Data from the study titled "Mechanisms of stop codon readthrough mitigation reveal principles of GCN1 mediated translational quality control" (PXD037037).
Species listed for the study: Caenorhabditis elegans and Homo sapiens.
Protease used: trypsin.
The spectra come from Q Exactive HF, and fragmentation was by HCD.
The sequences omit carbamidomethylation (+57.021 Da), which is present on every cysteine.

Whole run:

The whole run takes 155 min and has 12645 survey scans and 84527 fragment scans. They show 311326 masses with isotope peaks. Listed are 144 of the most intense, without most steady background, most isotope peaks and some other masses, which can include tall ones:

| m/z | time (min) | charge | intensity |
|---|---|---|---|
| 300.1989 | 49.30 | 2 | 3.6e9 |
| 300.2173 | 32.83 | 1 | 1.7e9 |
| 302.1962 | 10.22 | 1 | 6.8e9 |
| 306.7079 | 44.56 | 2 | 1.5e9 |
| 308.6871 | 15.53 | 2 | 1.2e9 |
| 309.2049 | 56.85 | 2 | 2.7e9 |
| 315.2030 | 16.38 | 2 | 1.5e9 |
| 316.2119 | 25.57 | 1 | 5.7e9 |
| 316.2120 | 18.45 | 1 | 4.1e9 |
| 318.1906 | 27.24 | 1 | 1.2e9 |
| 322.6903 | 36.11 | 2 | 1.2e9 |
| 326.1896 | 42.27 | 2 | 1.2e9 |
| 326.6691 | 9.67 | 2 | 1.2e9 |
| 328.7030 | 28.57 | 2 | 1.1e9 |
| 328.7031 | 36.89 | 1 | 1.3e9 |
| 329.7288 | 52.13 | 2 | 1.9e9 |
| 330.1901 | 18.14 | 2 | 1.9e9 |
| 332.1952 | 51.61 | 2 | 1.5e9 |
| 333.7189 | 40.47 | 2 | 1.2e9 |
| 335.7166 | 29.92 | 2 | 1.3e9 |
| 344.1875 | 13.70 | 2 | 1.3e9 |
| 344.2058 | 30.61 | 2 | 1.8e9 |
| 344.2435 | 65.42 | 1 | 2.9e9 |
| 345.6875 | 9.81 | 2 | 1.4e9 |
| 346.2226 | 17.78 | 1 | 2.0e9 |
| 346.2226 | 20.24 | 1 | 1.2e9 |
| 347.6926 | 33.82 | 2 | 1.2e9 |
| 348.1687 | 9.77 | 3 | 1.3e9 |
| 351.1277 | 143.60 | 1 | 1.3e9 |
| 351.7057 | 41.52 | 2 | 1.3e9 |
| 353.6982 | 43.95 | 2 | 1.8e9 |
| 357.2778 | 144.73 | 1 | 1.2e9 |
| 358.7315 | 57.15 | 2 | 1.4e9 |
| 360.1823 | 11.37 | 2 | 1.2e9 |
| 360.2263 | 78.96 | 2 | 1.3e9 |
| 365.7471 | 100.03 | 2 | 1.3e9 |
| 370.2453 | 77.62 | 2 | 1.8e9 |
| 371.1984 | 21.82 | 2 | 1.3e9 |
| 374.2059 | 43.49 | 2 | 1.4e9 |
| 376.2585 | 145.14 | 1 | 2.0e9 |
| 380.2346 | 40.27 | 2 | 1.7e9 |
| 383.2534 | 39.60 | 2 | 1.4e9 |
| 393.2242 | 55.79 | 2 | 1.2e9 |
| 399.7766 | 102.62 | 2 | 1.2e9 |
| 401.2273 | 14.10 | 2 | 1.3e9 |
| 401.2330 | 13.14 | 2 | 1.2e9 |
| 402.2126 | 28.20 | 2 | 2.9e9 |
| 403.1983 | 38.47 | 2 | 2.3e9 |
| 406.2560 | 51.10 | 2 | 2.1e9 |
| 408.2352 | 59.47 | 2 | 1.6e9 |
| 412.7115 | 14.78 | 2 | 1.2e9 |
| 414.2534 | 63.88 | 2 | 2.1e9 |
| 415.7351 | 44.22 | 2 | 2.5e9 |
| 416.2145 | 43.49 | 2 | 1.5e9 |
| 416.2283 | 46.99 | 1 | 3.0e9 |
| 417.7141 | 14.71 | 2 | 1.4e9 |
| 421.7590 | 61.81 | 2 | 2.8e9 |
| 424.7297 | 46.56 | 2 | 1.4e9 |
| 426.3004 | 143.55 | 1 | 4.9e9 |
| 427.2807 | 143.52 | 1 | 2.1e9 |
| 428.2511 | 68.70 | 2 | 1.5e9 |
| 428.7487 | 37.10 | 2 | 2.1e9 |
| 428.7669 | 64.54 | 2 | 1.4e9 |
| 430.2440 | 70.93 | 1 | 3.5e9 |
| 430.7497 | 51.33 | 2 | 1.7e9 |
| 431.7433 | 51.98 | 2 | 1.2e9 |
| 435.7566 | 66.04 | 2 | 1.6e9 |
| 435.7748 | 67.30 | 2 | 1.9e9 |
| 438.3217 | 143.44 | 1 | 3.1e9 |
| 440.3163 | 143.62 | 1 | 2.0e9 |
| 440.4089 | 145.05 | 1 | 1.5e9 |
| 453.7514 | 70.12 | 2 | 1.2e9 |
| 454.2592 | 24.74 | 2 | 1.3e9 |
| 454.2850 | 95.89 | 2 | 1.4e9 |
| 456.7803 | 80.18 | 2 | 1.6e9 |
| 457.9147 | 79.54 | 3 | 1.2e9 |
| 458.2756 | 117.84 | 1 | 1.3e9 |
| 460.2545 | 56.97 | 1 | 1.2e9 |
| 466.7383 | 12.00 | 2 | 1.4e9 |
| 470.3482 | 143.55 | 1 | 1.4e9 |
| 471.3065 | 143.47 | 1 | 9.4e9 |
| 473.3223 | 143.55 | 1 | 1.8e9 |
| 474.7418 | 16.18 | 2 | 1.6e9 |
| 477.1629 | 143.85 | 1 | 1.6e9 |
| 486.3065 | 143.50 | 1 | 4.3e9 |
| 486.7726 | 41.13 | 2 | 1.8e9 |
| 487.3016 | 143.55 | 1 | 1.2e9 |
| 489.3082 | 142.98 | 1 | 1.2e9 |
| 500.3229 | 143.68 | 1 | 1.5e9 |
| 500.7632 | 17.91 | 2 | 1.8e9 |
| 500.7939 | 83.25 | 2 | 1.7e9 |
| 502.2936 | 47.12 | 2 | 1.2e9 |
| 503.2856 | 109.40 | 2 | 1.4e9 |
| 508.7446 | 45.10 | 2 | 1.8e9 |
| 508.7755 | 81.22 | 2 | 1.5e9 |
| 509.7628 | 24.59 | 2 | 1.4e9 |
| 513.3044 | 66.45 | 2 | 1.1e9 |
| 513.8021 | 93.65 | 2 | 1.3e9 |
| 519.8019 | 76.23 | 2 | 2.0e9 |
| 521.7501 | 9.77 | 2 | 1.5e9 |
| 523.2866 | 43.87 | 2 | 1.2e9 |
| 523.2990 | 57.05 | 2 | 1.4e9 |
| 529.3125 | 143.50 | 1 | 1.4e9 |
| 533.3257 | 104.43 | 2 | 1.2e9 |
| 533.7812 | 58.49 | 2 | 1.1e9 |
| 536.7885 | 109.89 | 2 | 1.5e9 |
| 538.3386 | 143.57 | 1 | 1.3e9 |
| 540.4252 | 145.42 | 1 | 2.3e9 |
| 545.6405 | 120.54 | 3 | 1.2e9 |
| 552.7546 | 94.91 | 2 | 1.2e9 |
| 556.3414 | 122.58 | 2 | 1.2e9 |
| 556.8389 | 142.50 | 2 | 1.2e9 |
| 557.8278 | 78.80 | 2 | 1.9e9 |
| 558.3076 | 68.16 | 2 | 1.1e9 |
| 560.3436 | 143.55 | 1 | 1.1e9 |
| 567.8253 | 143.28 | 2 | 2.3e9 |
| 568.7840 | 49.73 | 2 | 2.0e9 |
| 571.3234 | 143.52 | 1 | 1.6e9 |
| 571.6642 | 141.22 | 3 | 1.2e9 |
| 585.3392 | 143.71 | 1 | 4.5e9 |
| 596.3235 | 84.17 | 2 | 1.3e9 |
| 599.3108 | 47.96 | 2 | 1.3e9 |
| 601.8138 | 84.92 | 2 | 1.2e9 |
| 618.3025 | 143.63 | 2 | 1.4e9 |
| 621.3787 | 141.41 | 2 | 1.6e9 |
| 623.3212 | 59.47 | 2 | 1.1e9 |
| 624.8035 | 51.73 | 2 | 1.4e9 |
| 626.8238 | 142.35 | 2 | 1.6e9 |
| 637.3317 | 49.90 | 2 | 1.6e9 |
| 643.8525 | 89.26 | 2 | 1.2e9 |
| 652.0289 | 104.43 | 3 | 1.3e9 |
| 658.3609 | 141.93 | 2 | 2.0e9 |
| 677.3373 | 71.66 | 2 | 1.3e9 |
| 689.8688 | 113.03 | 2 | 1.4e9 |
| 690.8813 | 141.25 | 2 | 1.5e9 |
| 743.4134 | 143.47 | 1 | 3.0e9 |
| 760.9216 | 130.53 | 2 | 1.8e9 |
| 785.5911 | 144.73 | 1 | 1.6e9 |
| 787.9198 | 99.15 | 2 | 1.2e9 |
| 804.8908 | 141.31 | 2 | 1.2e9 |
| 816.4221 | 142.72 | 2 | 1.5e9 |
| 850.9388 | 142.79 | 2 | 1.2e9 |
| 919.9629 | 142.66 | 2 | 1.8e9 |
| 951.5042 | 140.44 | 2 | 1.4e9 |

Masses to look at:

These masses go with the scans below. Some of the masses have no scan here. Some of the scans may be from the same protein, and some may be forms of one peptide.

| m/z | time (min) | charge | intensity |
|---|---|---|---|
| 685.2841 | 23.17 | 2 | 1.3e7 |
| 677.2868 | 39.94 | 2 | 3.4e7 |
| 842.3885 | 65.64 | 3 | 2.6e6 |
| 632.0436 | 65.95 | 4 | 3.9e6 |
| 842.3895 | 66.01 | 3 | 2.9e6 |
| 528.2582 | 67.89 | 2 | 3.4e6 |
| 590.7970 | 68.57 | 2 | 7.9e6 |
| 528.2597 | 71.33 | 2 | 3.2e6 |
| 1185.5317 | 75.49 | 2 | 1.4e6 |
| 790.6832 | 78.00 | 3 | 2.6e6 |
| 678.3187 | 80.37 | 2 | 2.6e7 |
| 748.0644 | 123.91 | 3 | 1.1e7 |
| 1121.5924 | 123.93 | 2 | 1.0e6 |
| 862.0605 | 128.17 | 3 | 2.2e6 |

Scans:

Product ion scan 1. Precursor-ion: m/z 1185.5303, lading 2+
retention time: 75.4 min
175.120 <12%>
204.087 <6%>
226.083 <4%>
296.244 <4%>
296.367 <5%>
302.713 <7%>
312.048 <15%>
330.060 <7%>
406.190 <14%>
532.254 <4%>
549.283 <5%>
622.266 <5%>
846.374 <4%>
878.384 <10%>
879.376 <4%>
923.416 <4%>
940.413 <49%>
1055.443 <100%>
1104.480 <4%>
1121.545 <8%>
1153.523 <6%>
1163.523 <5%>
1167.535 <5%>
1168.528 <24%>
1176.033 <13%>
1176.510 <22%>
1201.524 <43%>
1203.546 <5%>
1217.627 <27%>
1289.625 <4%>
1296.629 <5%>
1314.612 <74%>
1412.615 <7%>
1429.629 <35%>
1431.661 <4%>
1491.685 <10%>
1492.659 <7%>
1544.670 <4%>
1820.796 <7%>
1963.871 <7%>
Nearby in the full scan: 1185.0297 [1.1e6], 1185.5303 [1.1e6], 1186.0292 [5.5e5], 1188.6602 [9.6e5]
Leading candidate: AYTGREFDDLPPEQQSEACR at M+1, probability 0.99
From: Calcium-transporting ATPase (sca-1, G5EEK8)
Interpreted peaks:
mz,ion
175.120,y1
406.190,y3
532.254,b5-NH3
549.283,b5
622.266,y5
846.374,y14++
878.384,y7
940.413,b8
1055.443,b9
1104.480,y9
1168.528,b10
1176.033,p-H2O++
1176.510,p-NH3++
1201.524,y10
1314.612,y11
1412.615,y12-NH3
1429.629,y12
1491.685,b13
1544.670,y13
1820.796,y15
1963.871,b17

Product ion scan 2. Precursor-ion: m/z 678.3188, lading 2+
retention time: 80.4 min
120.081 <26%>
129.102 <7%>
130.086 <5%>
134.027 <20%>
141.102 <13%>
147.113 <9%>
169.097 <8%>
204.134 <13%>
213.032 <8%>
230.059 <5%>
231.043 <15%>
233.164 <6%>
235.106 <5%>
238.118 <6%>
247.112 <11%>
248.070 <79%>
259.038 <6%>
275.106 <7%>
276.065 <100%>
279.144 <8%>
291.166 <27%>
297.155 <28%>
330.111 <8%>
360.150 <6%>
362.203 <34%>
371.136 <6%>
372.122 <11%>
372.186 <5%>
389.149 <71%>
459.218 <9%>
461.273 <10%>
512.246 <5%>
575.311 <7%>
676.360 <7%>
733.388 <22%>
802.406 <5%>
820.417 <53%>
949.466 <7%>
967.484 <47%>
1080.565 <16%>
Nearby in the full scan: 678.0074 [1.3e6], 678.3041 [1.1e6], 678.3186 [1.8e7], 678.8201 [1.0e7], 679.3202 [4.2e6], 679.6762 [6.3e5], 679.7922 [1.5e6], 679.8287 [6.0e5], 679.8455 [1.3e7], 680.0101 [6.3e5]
Leading candidate: N(deam)CLFSGTNVASGK, probability 0.99
From: Calcium-transporting ATPase (sca-1, G5EEK8)
Interpreted peaks:
mz,ion
120.081,imm. F
129.102,y1-H2O
130.086,y1-NH3
147.113,y1
204.134,y2
235.106,internal-FS
248.070,a2
259.038,b2-NH3
276.065,b2
291.166,y3
360.150,internal-SGTN
362.203,y4
371.136,b3-H2O
372.122,b3-NH3
372.186,internal-GTNV
389.149,b3
461.273,y5
575.311,y6
676.360,y7
733.388,y8
802.406,y9-H2O
820.417,y9
949.466,y10-H2O
967.484,y10
1080.565,y11

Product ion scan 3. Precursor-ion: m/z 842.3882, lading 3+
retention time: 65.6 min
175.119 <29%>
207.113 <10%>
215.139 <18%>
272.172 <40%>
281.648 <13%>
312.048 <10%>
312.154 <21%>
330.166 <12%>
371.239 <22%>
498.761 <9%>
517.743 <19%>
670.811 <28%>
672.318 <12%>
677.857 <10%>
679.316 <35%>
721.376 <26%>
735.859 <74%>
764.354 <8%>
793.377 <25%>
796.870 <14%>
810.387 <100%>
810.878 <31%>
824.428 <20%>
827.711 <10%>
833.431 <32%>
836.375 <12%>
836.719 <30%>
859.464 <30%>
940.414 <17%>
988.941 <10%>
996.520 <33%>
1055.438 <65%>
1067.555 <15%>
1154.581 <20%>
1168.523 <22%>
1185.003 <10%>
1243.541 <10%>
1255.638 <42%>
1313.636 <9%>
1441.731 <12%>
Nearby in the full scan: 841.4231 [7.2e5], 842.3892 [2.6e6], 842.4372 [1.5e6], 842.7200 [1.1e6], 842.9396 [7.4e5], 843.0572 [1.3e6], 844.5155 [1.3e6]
Leading candidate: AYTGREFDDLPPEQQSEACRR, probability 0.90
From: Calcium-transporting ATPase (sca-1, G5EEK8)
Interpreted peaks:
mz,ion
175.119,y1
207.113,a2
281.648,y4++
517.743,y8++
670.811,y11-NH3++
679.316,y11++
735.859,y12++
764.354,y19+++
793.377,y13++
836.375,p-H2O+++
836.719,p-NH3+++
940.414,b8
988.941,y16++
1055.438,b9
1168.523,b10
1243.541,y10-NH3
Likely interfering peptide: EISVTSAHSNSSLPVR [z=2] - b3 330.166, y3 371.239, y8 859.464, y9 996.520, y10 1067.555, y12 1255.638, b13 1313.636, y14 1441.731

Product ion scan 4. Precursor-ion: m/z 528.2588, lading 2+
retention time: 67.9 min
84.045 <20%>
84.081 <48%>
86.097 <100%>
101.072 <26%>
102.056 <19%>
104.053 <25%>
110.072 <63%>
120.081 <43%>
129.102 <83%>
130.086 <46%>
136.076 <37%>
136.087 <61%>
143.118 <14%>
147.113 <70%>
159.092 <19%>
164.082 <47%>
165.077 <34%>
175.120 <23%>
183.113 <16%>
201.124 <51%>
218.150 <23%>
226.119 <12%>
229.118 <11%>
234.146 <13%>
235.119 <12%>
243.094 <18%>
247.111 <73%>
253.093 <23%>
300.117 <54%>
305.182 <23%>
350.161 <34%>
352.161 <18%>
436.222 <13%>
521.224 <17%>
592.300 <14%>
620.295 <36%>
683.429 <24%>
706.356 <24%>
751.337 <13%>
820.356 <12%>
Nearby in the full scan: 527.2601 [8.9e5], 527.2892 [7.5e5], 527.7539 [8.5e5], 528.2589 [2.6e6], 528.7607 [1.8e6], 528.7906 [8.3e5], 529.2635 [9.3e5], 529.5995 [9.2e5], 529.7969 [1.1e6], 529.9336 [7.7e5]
Leading candidate: (+26)-HWGGGVMSAK, probability 0.85
From: Large ribosomal subunit protein eL8 (rpl-7A, Q966C6)
Interpreted peaks:
mz,ion
84.081,imm. K-NH3
104.053,imm. M
110.072,imm. H
129.102,y1-H2O
130.086,y1-NH3
136.087,a1
147.113,y1
159.092,imm. W
164.082,b1
201.124,y2-NH3
218.150,y2
305.182,y3
350.161,b2
436.222,y4
521.224,b5
592.300,a6
620.295,b6
706.356,y8
751.337,b7
820.356,b8-H2O

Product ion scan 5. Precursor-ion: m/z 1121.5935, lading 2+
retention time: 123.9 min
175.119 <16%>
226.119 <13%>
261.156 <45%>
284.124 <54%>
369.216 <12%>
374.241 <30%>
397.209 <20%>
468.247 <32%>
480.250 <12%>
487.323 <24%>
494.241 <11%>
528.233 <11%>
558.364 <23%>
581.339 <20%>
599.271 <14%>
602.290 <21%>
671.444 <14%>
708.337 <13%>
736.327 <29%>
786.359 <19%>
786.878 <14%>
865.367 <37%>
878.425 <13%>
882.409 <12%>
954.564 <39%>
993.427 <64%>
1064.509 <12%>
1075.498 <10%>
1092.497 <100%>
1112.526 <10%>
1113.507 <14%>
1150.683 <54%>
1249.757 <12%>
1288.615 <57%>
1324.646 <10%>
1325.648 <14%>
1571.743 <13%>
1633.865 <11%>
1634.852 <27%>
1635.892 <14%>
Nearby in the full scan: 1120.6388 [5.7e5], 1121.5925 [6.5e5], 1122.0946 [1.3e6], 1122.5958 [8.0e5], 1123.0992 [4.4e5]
Leading candidate: PATEEAHEQVPVPADIALLNK, probability 0.99
From: RNA helicase (ddx-19, Q22308)
Interpreted peaks:
mz,ion
261.156,y2
284.124,internal-PAD
374.241,y3
397.209,internal-PADI
468.247,internal-PADIA
487.323,y4
528.233,b5
558.364,y5
599.271,b6
671.444,y6
708.337,a7
736.327,b7
786.359,b15++
865.367,b8
878.425,b17++
954.564,y9
993.427,b9
1064.509,a10
1092.497,b10
1150.683,y11
1249.757,y12
1288.615,b12
1571.743,b15

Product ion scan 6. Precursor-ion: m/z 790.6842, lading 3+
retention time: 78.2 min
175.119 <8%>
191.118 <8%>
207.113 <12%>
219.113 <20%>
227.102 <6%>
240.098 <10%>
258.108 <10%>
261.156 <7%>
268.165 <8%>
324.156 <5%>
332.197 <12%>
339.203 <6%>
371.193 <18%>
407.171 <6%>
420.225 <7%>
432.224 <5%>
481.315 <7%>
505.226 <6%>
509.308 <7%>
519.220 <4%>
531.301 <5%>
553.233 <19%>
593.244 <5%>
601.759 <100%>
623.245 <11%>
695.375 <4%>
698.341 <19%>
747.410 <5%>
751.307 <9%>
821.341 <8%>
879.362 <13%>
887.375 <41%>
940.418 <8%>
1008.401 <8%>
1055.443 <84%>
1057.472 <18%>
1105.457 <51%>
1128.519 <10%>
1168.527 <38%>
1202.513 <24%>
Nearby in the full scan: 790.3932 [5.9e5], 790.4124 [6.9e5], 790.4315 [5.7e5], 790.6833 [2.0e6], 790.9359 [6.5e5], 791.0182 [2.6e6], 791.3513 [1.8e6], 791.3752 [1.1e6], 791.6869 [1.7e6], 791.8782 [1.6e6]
Leading candidate: AYTGREFDDLPPEQQ(deam)SEACR, probability 0.25
From: Calcium-transporting ATPase (sca-1, G5EEK8), if the peptide is right
Interpreted peaks:
mz,ion
175.119,y1
207.113,a2
227.102,internal-PE
240.098,internal-EQ-H2O
258.108,internal-EQ
324.156,internal-PPE
519.220,b9-H2O++
553.233,y9++
593.244,y10-NH3++
601.759,y10++
751.307,y6
879.362,y7
940.418,b8
1008.401,y8
1055.443,b9
1105.457,y9
1168.527,b10
1202.513,y10

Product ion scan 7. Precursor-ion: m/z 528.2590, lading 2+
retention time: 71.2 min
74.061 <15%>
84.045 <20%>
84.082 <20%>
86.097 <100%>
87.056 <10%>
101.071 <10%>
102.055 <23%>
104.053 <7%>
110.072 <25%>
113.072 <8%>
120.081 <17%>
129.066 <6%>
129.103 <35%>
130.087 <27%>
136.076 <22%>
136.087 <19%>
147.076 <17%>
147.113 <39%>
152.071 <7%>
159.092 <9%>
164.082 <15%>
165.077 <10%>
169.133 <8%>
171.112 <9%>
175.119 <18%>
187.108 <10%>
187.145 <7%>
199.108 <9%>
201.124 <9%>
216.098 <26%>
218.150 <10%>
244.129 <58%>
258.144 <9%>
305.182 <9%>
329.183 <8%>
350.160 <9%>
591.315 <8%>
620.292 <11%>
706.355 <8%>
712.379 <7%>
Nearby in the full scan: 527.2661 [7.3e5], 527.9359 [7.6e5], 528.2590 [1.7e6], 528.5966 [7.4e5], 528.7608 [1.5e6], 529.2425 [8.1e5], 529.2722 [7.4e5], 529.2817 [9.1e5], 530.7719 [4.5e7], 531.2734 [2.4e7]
The same precursor as scan 4, but 3 min later. Shared peaks include that scan's b1, b2, b6, y1, y2, y3 and y8.
Leading candidate: (+26)-HWGGGVMSAK, probability 0.90
From: Large ribosomal subunit protein eL8 (rpl-7A, Q966C6)
Interpreted peaks:
mz,ion
84.082,imm. K-NH3
104.053,imm. M
110.072,imm. H
129.103,y1-H2O
130.087,y1-NH3
136.087,a1
147.113,y1
159.092,imm. W
164.082,b1
201.124,y2-NH3
218.150,y2
305.182,y3
350.160,b2
620.292,b6
706.355,y8

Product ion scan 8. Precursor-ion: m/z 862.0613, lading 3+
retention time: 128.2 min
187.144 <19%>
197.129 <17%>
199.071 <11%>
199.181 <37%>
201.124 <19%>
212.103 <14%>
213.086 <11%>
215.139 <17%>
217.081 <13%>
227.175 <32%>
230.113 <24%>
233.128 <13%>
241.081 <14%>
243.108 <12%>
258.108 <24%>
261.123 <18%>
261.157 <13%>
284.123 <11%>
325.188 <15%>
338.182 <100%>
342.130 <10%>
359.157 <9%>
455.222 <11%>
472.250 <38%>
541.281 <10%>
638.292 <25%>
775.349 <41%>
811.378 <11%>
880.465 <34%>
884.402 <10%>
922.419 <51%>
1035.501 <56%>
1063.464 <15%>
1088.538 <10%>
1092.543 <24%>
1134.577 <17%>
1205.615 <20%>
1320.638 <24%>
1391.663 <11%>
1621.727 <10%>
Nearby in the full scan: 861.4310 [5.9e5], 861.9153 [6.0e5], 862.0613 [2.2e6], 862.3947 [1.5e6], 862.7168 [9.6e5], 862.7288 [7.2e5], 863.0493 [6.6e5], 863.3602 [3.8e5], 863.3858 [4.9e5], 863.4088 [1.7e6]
Leading candidate: ITQEESEFDNADAVLFHNADYR, probability 0.99
From: Alpha-(1,3)-fucosyltransferase fut-6 (fut-6, G5EEE1)
Interpreted peaks:
mz,ion
187.144,a2
197.129,b2-H2O
199.071,internal-ES-H2O
212.103,internal-TQ-H2O
215.139,b2
217.081,internal-ES
230.113,internal-TQ
258.108,internal-QE
325.188,b3-H2O
338.182,y2
359.157,internal-TQE
455.222,b4-NH3
638.292,y5
775.349,y6
884.402,y15++
922.419,y7
1035.501,y8
1134.577,y9
1205.615,y10
1320.638,y11
1391.663,y12

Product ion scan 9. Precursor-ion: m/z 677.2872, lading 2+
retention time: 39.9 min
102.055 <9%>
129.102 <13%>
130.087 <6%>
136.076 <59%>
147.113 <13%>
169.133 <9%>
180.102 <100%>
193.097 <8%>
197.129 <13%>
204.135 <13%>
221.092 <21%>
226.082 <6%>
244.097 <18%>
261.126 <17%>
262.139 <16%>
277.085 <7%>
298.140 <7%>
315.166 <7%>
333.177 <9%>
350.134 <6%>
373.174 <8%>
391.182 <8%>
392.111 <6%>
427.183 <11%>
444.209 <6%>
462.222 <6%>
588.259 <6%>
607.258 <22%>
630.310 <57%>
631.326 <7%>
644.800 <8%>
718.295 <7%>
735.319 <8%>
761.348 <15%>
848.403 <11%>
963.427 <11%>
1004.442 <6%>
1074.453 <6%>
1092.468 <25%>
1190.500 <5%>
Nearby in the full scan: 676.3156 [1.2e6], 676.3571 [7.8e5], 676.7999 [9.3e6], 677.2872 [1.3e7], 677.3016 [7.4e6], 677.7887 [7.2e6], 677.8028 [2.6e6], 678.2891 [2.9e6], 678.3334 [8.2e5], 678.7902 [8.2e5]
Leading candidate: YGENEMPAEEGK, probability 0.99
From: Calcium-transporting ATPase (sca-1, G5EEK8)
Interpreted peaks:
mz,ion
102.055,imm. E
129.102,y1-H2O
130.087,y1-NH3
136.076,imm. Y
147.113,y1
193.097,a2
204.135,y2
221.092,b2
298.140,internal-PAE
315.166,y3-H2O
333.177,y3
350.134,b3
427.183,internal-PAEE
444.209,y4-H2O
462.222,y4
630.310,y6
761.348,y7
1004.442,y9
1190.500,y11
Likely interfering peptide: LM(ox)EDLQSEEDK [z=2] - b2 261.126, y2 262.139, y3 391.182, y5 607.258, y6 735.319, y7 848.403, y8 963.427, y9 1092.468

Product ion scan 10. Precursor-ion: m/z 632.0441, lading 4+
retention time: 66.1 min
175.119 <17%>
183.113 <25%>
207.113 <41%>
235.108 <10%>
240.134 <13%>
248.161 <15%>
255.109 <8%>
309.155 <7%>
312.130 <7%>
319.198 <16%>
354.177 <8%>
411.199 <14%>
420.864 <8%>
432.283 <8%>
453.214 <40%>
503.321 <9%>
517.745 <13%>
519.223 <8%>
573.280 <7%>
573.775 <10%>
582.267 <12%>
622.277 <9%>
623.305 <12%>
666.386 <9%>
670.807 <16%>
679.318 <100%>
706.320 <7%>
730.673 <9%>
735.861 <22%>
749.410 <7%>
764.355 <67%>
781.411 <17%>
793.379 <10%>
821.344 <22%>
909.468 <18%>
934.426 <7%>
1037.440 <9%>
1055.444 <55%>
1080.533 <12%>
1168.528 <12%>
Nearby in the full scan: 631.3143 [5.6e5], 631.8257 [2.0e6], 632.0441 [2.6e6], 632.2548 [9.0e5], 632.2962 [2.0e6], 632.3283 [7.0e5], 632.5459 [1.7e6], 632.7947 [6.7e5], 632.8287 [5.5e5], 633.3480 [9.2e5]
The same neutral mass as scan 3, at another charge and at about the same time. The peaks in common include that scan's b9, b10, y1, y8++, y11++, y12++, y13++ and y19+++.
Leading candidate: AYTGREFDDLPPEQQSEACRR, probability 0.90
From: Calcium-transporting ATPase (sca-1, G5EEK8)
Interpreted peaks:
mz,ion
175.119,y1
207.113,a2
235.108,b2
420.864,y10+++
453.214,y11+++
517.745,y8++
519.223,b9-H2O++
582.267,y9++
622.277,y10-NH3++
670.807,y11-NH3++
679.318,y11++
730.673,y18+++
735.861,y12++
764.355,y19+++
793.379,y13++
1037.440,b9-H2O
1055.444,b9
1168.528,b10

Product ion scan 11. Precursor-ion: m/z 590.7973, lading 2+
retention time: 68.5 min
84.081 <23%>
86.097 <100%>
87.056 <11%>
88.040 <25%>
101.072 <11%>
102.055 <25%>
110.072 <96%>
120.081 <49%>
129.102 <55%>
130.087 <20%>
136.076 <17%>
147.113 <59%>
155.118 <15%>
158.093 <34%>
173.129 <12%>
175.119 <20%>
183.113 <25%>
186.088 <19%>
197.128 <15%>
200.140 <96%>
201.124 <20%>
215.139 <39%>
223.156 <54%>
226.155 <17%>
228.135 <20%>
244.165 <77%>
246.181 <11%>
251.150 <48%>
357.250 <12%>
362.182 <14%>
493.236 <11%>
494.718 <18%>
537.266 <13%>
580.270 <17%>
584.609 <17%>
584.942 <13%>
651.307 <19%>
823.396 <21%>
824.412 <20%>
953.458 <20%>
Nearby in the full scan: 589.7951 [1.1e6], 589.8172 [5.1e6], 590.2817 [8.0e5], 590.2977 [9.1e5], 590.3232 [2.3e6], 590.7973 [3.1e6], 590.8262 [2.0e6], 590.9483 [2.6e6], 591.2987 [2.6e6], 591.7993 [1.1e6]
Leading candidate: NLEDSTQFVK, probability 0.75
From: Calcium-transporting ATPase (sca-1, G5EEK8), if the peptide is right
Interpreted peaks:
mz,ion
84.081,imm. K-NH3
86.097,imm. L/I
87.056,a1
88.040,imm. D
101.072,imm. Q
102.055,imm. E
120.081,imm. F
129.102,y1-H2O
130.087,y1-NH3
147.113,y1
200.140,a2
228.135,b2
246.181,y2
824.412,y7
953.458,y8

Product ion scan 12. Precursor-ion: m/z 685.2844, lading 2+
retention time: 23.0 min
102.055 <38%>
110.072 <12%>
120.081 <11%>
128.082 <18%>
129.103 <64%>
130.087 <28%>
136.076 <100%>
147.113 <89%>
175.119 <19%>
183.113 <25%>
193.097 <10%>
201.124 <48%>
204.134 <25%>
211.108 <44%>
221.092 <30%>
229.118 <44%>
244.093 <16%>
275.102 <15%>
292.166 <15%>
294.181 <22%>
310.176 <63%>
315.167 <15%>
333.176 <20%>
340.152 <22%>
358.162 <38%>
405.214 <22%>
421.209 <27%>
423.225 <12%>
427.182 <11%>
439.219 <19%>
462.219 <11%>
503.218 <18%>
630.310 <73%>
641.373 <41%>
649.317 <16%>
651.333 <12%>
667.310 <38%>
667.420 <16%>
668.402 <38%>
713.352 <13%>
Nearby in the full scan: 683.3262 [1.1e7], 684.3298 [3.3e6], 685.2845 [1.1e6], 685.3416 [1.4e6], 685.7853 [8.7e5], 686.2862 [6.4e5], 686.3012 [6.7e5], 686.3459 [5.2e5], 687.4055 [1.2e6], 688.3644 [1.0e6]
Relative to scan 9, this peptide measures about 15.99 Da heavier. The peaks in common include that scan's b2, y1, y2, y3, y4 and y6.
Leading candidate: YGENEM(ox)PAEEGK, probability 0.99
From: Calcium-transporting ATPase (sca-1, G5EEK8)
Interpreted peaks:
mz,ion
102.055,imm. E
129.103,y1-H2O
130.087,y1-NH3
136.076,imm. Y
147.113,y1
193.097,a2
204.134,y2
221.092,b2
315.167,y3-H2O
333.176,y3
427.182,internal-PAEE
462.219,y4
630.310,y6

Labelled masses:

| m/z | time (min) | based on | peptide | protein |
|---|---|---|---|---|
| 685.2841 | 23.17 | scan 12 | YGENEM(ox)PAEEGK | sca-1 |
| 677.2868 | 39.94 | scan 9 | YGENEMPAEEGK | sca-1 |
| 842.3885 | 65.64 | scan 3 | AYTGREFDDLPPEQQSEACRR | sca-1 |
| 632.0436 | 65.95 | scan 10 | AYTGREFDDLPPEQQSEACRR | sca-1 |
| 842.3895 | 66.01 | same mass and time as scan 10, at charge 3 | AYTGREFDDLPPEQQSEACRR | sca-1 |
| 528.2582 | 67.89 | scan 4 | (+26)-HWGGGVMSAK | rpl-7A |
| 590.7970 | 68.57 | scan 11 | NLEDSTQFVK (uncertain) | sca-1, if the peptide is right |
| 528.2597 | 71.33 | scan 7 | (+26)-HWGGGVMSAK | rpl-7A |
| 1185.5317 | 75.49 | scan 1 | AYTGREFDDLPPEQQSEACR at M+1 | sca-1 |
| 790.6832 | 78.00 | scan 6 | AYTGREFDDLPPEQQ(deam)SEACR (only a guess) | sca-1, if the peptide is right |
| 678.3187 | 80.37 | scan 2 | N(deam)CLFSGTNVASGK | sca-1 |
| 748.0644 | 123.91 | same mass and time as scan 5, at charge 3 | PATEEAHEQVPVPADIALLNK | ddx-19 |
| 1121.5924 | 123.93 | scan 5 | PATEEAHEQVPVPADIALLNK | ddx-19 |
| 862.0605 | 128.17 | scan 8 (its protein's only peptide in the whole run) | ITQEESEFDNADAVLFHNADYR | fut-6 (rests on one peptide) |

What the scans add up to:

- Scans 1, 2, 3, 9, 10 and 12: 4 peptides of Calcium-transporting ATPase (sca-1, G5EEK8). These scans cover residues 35-46, 208-220 and 653-673 of its 1059 residues. Scans 6 and 11 may belong here too.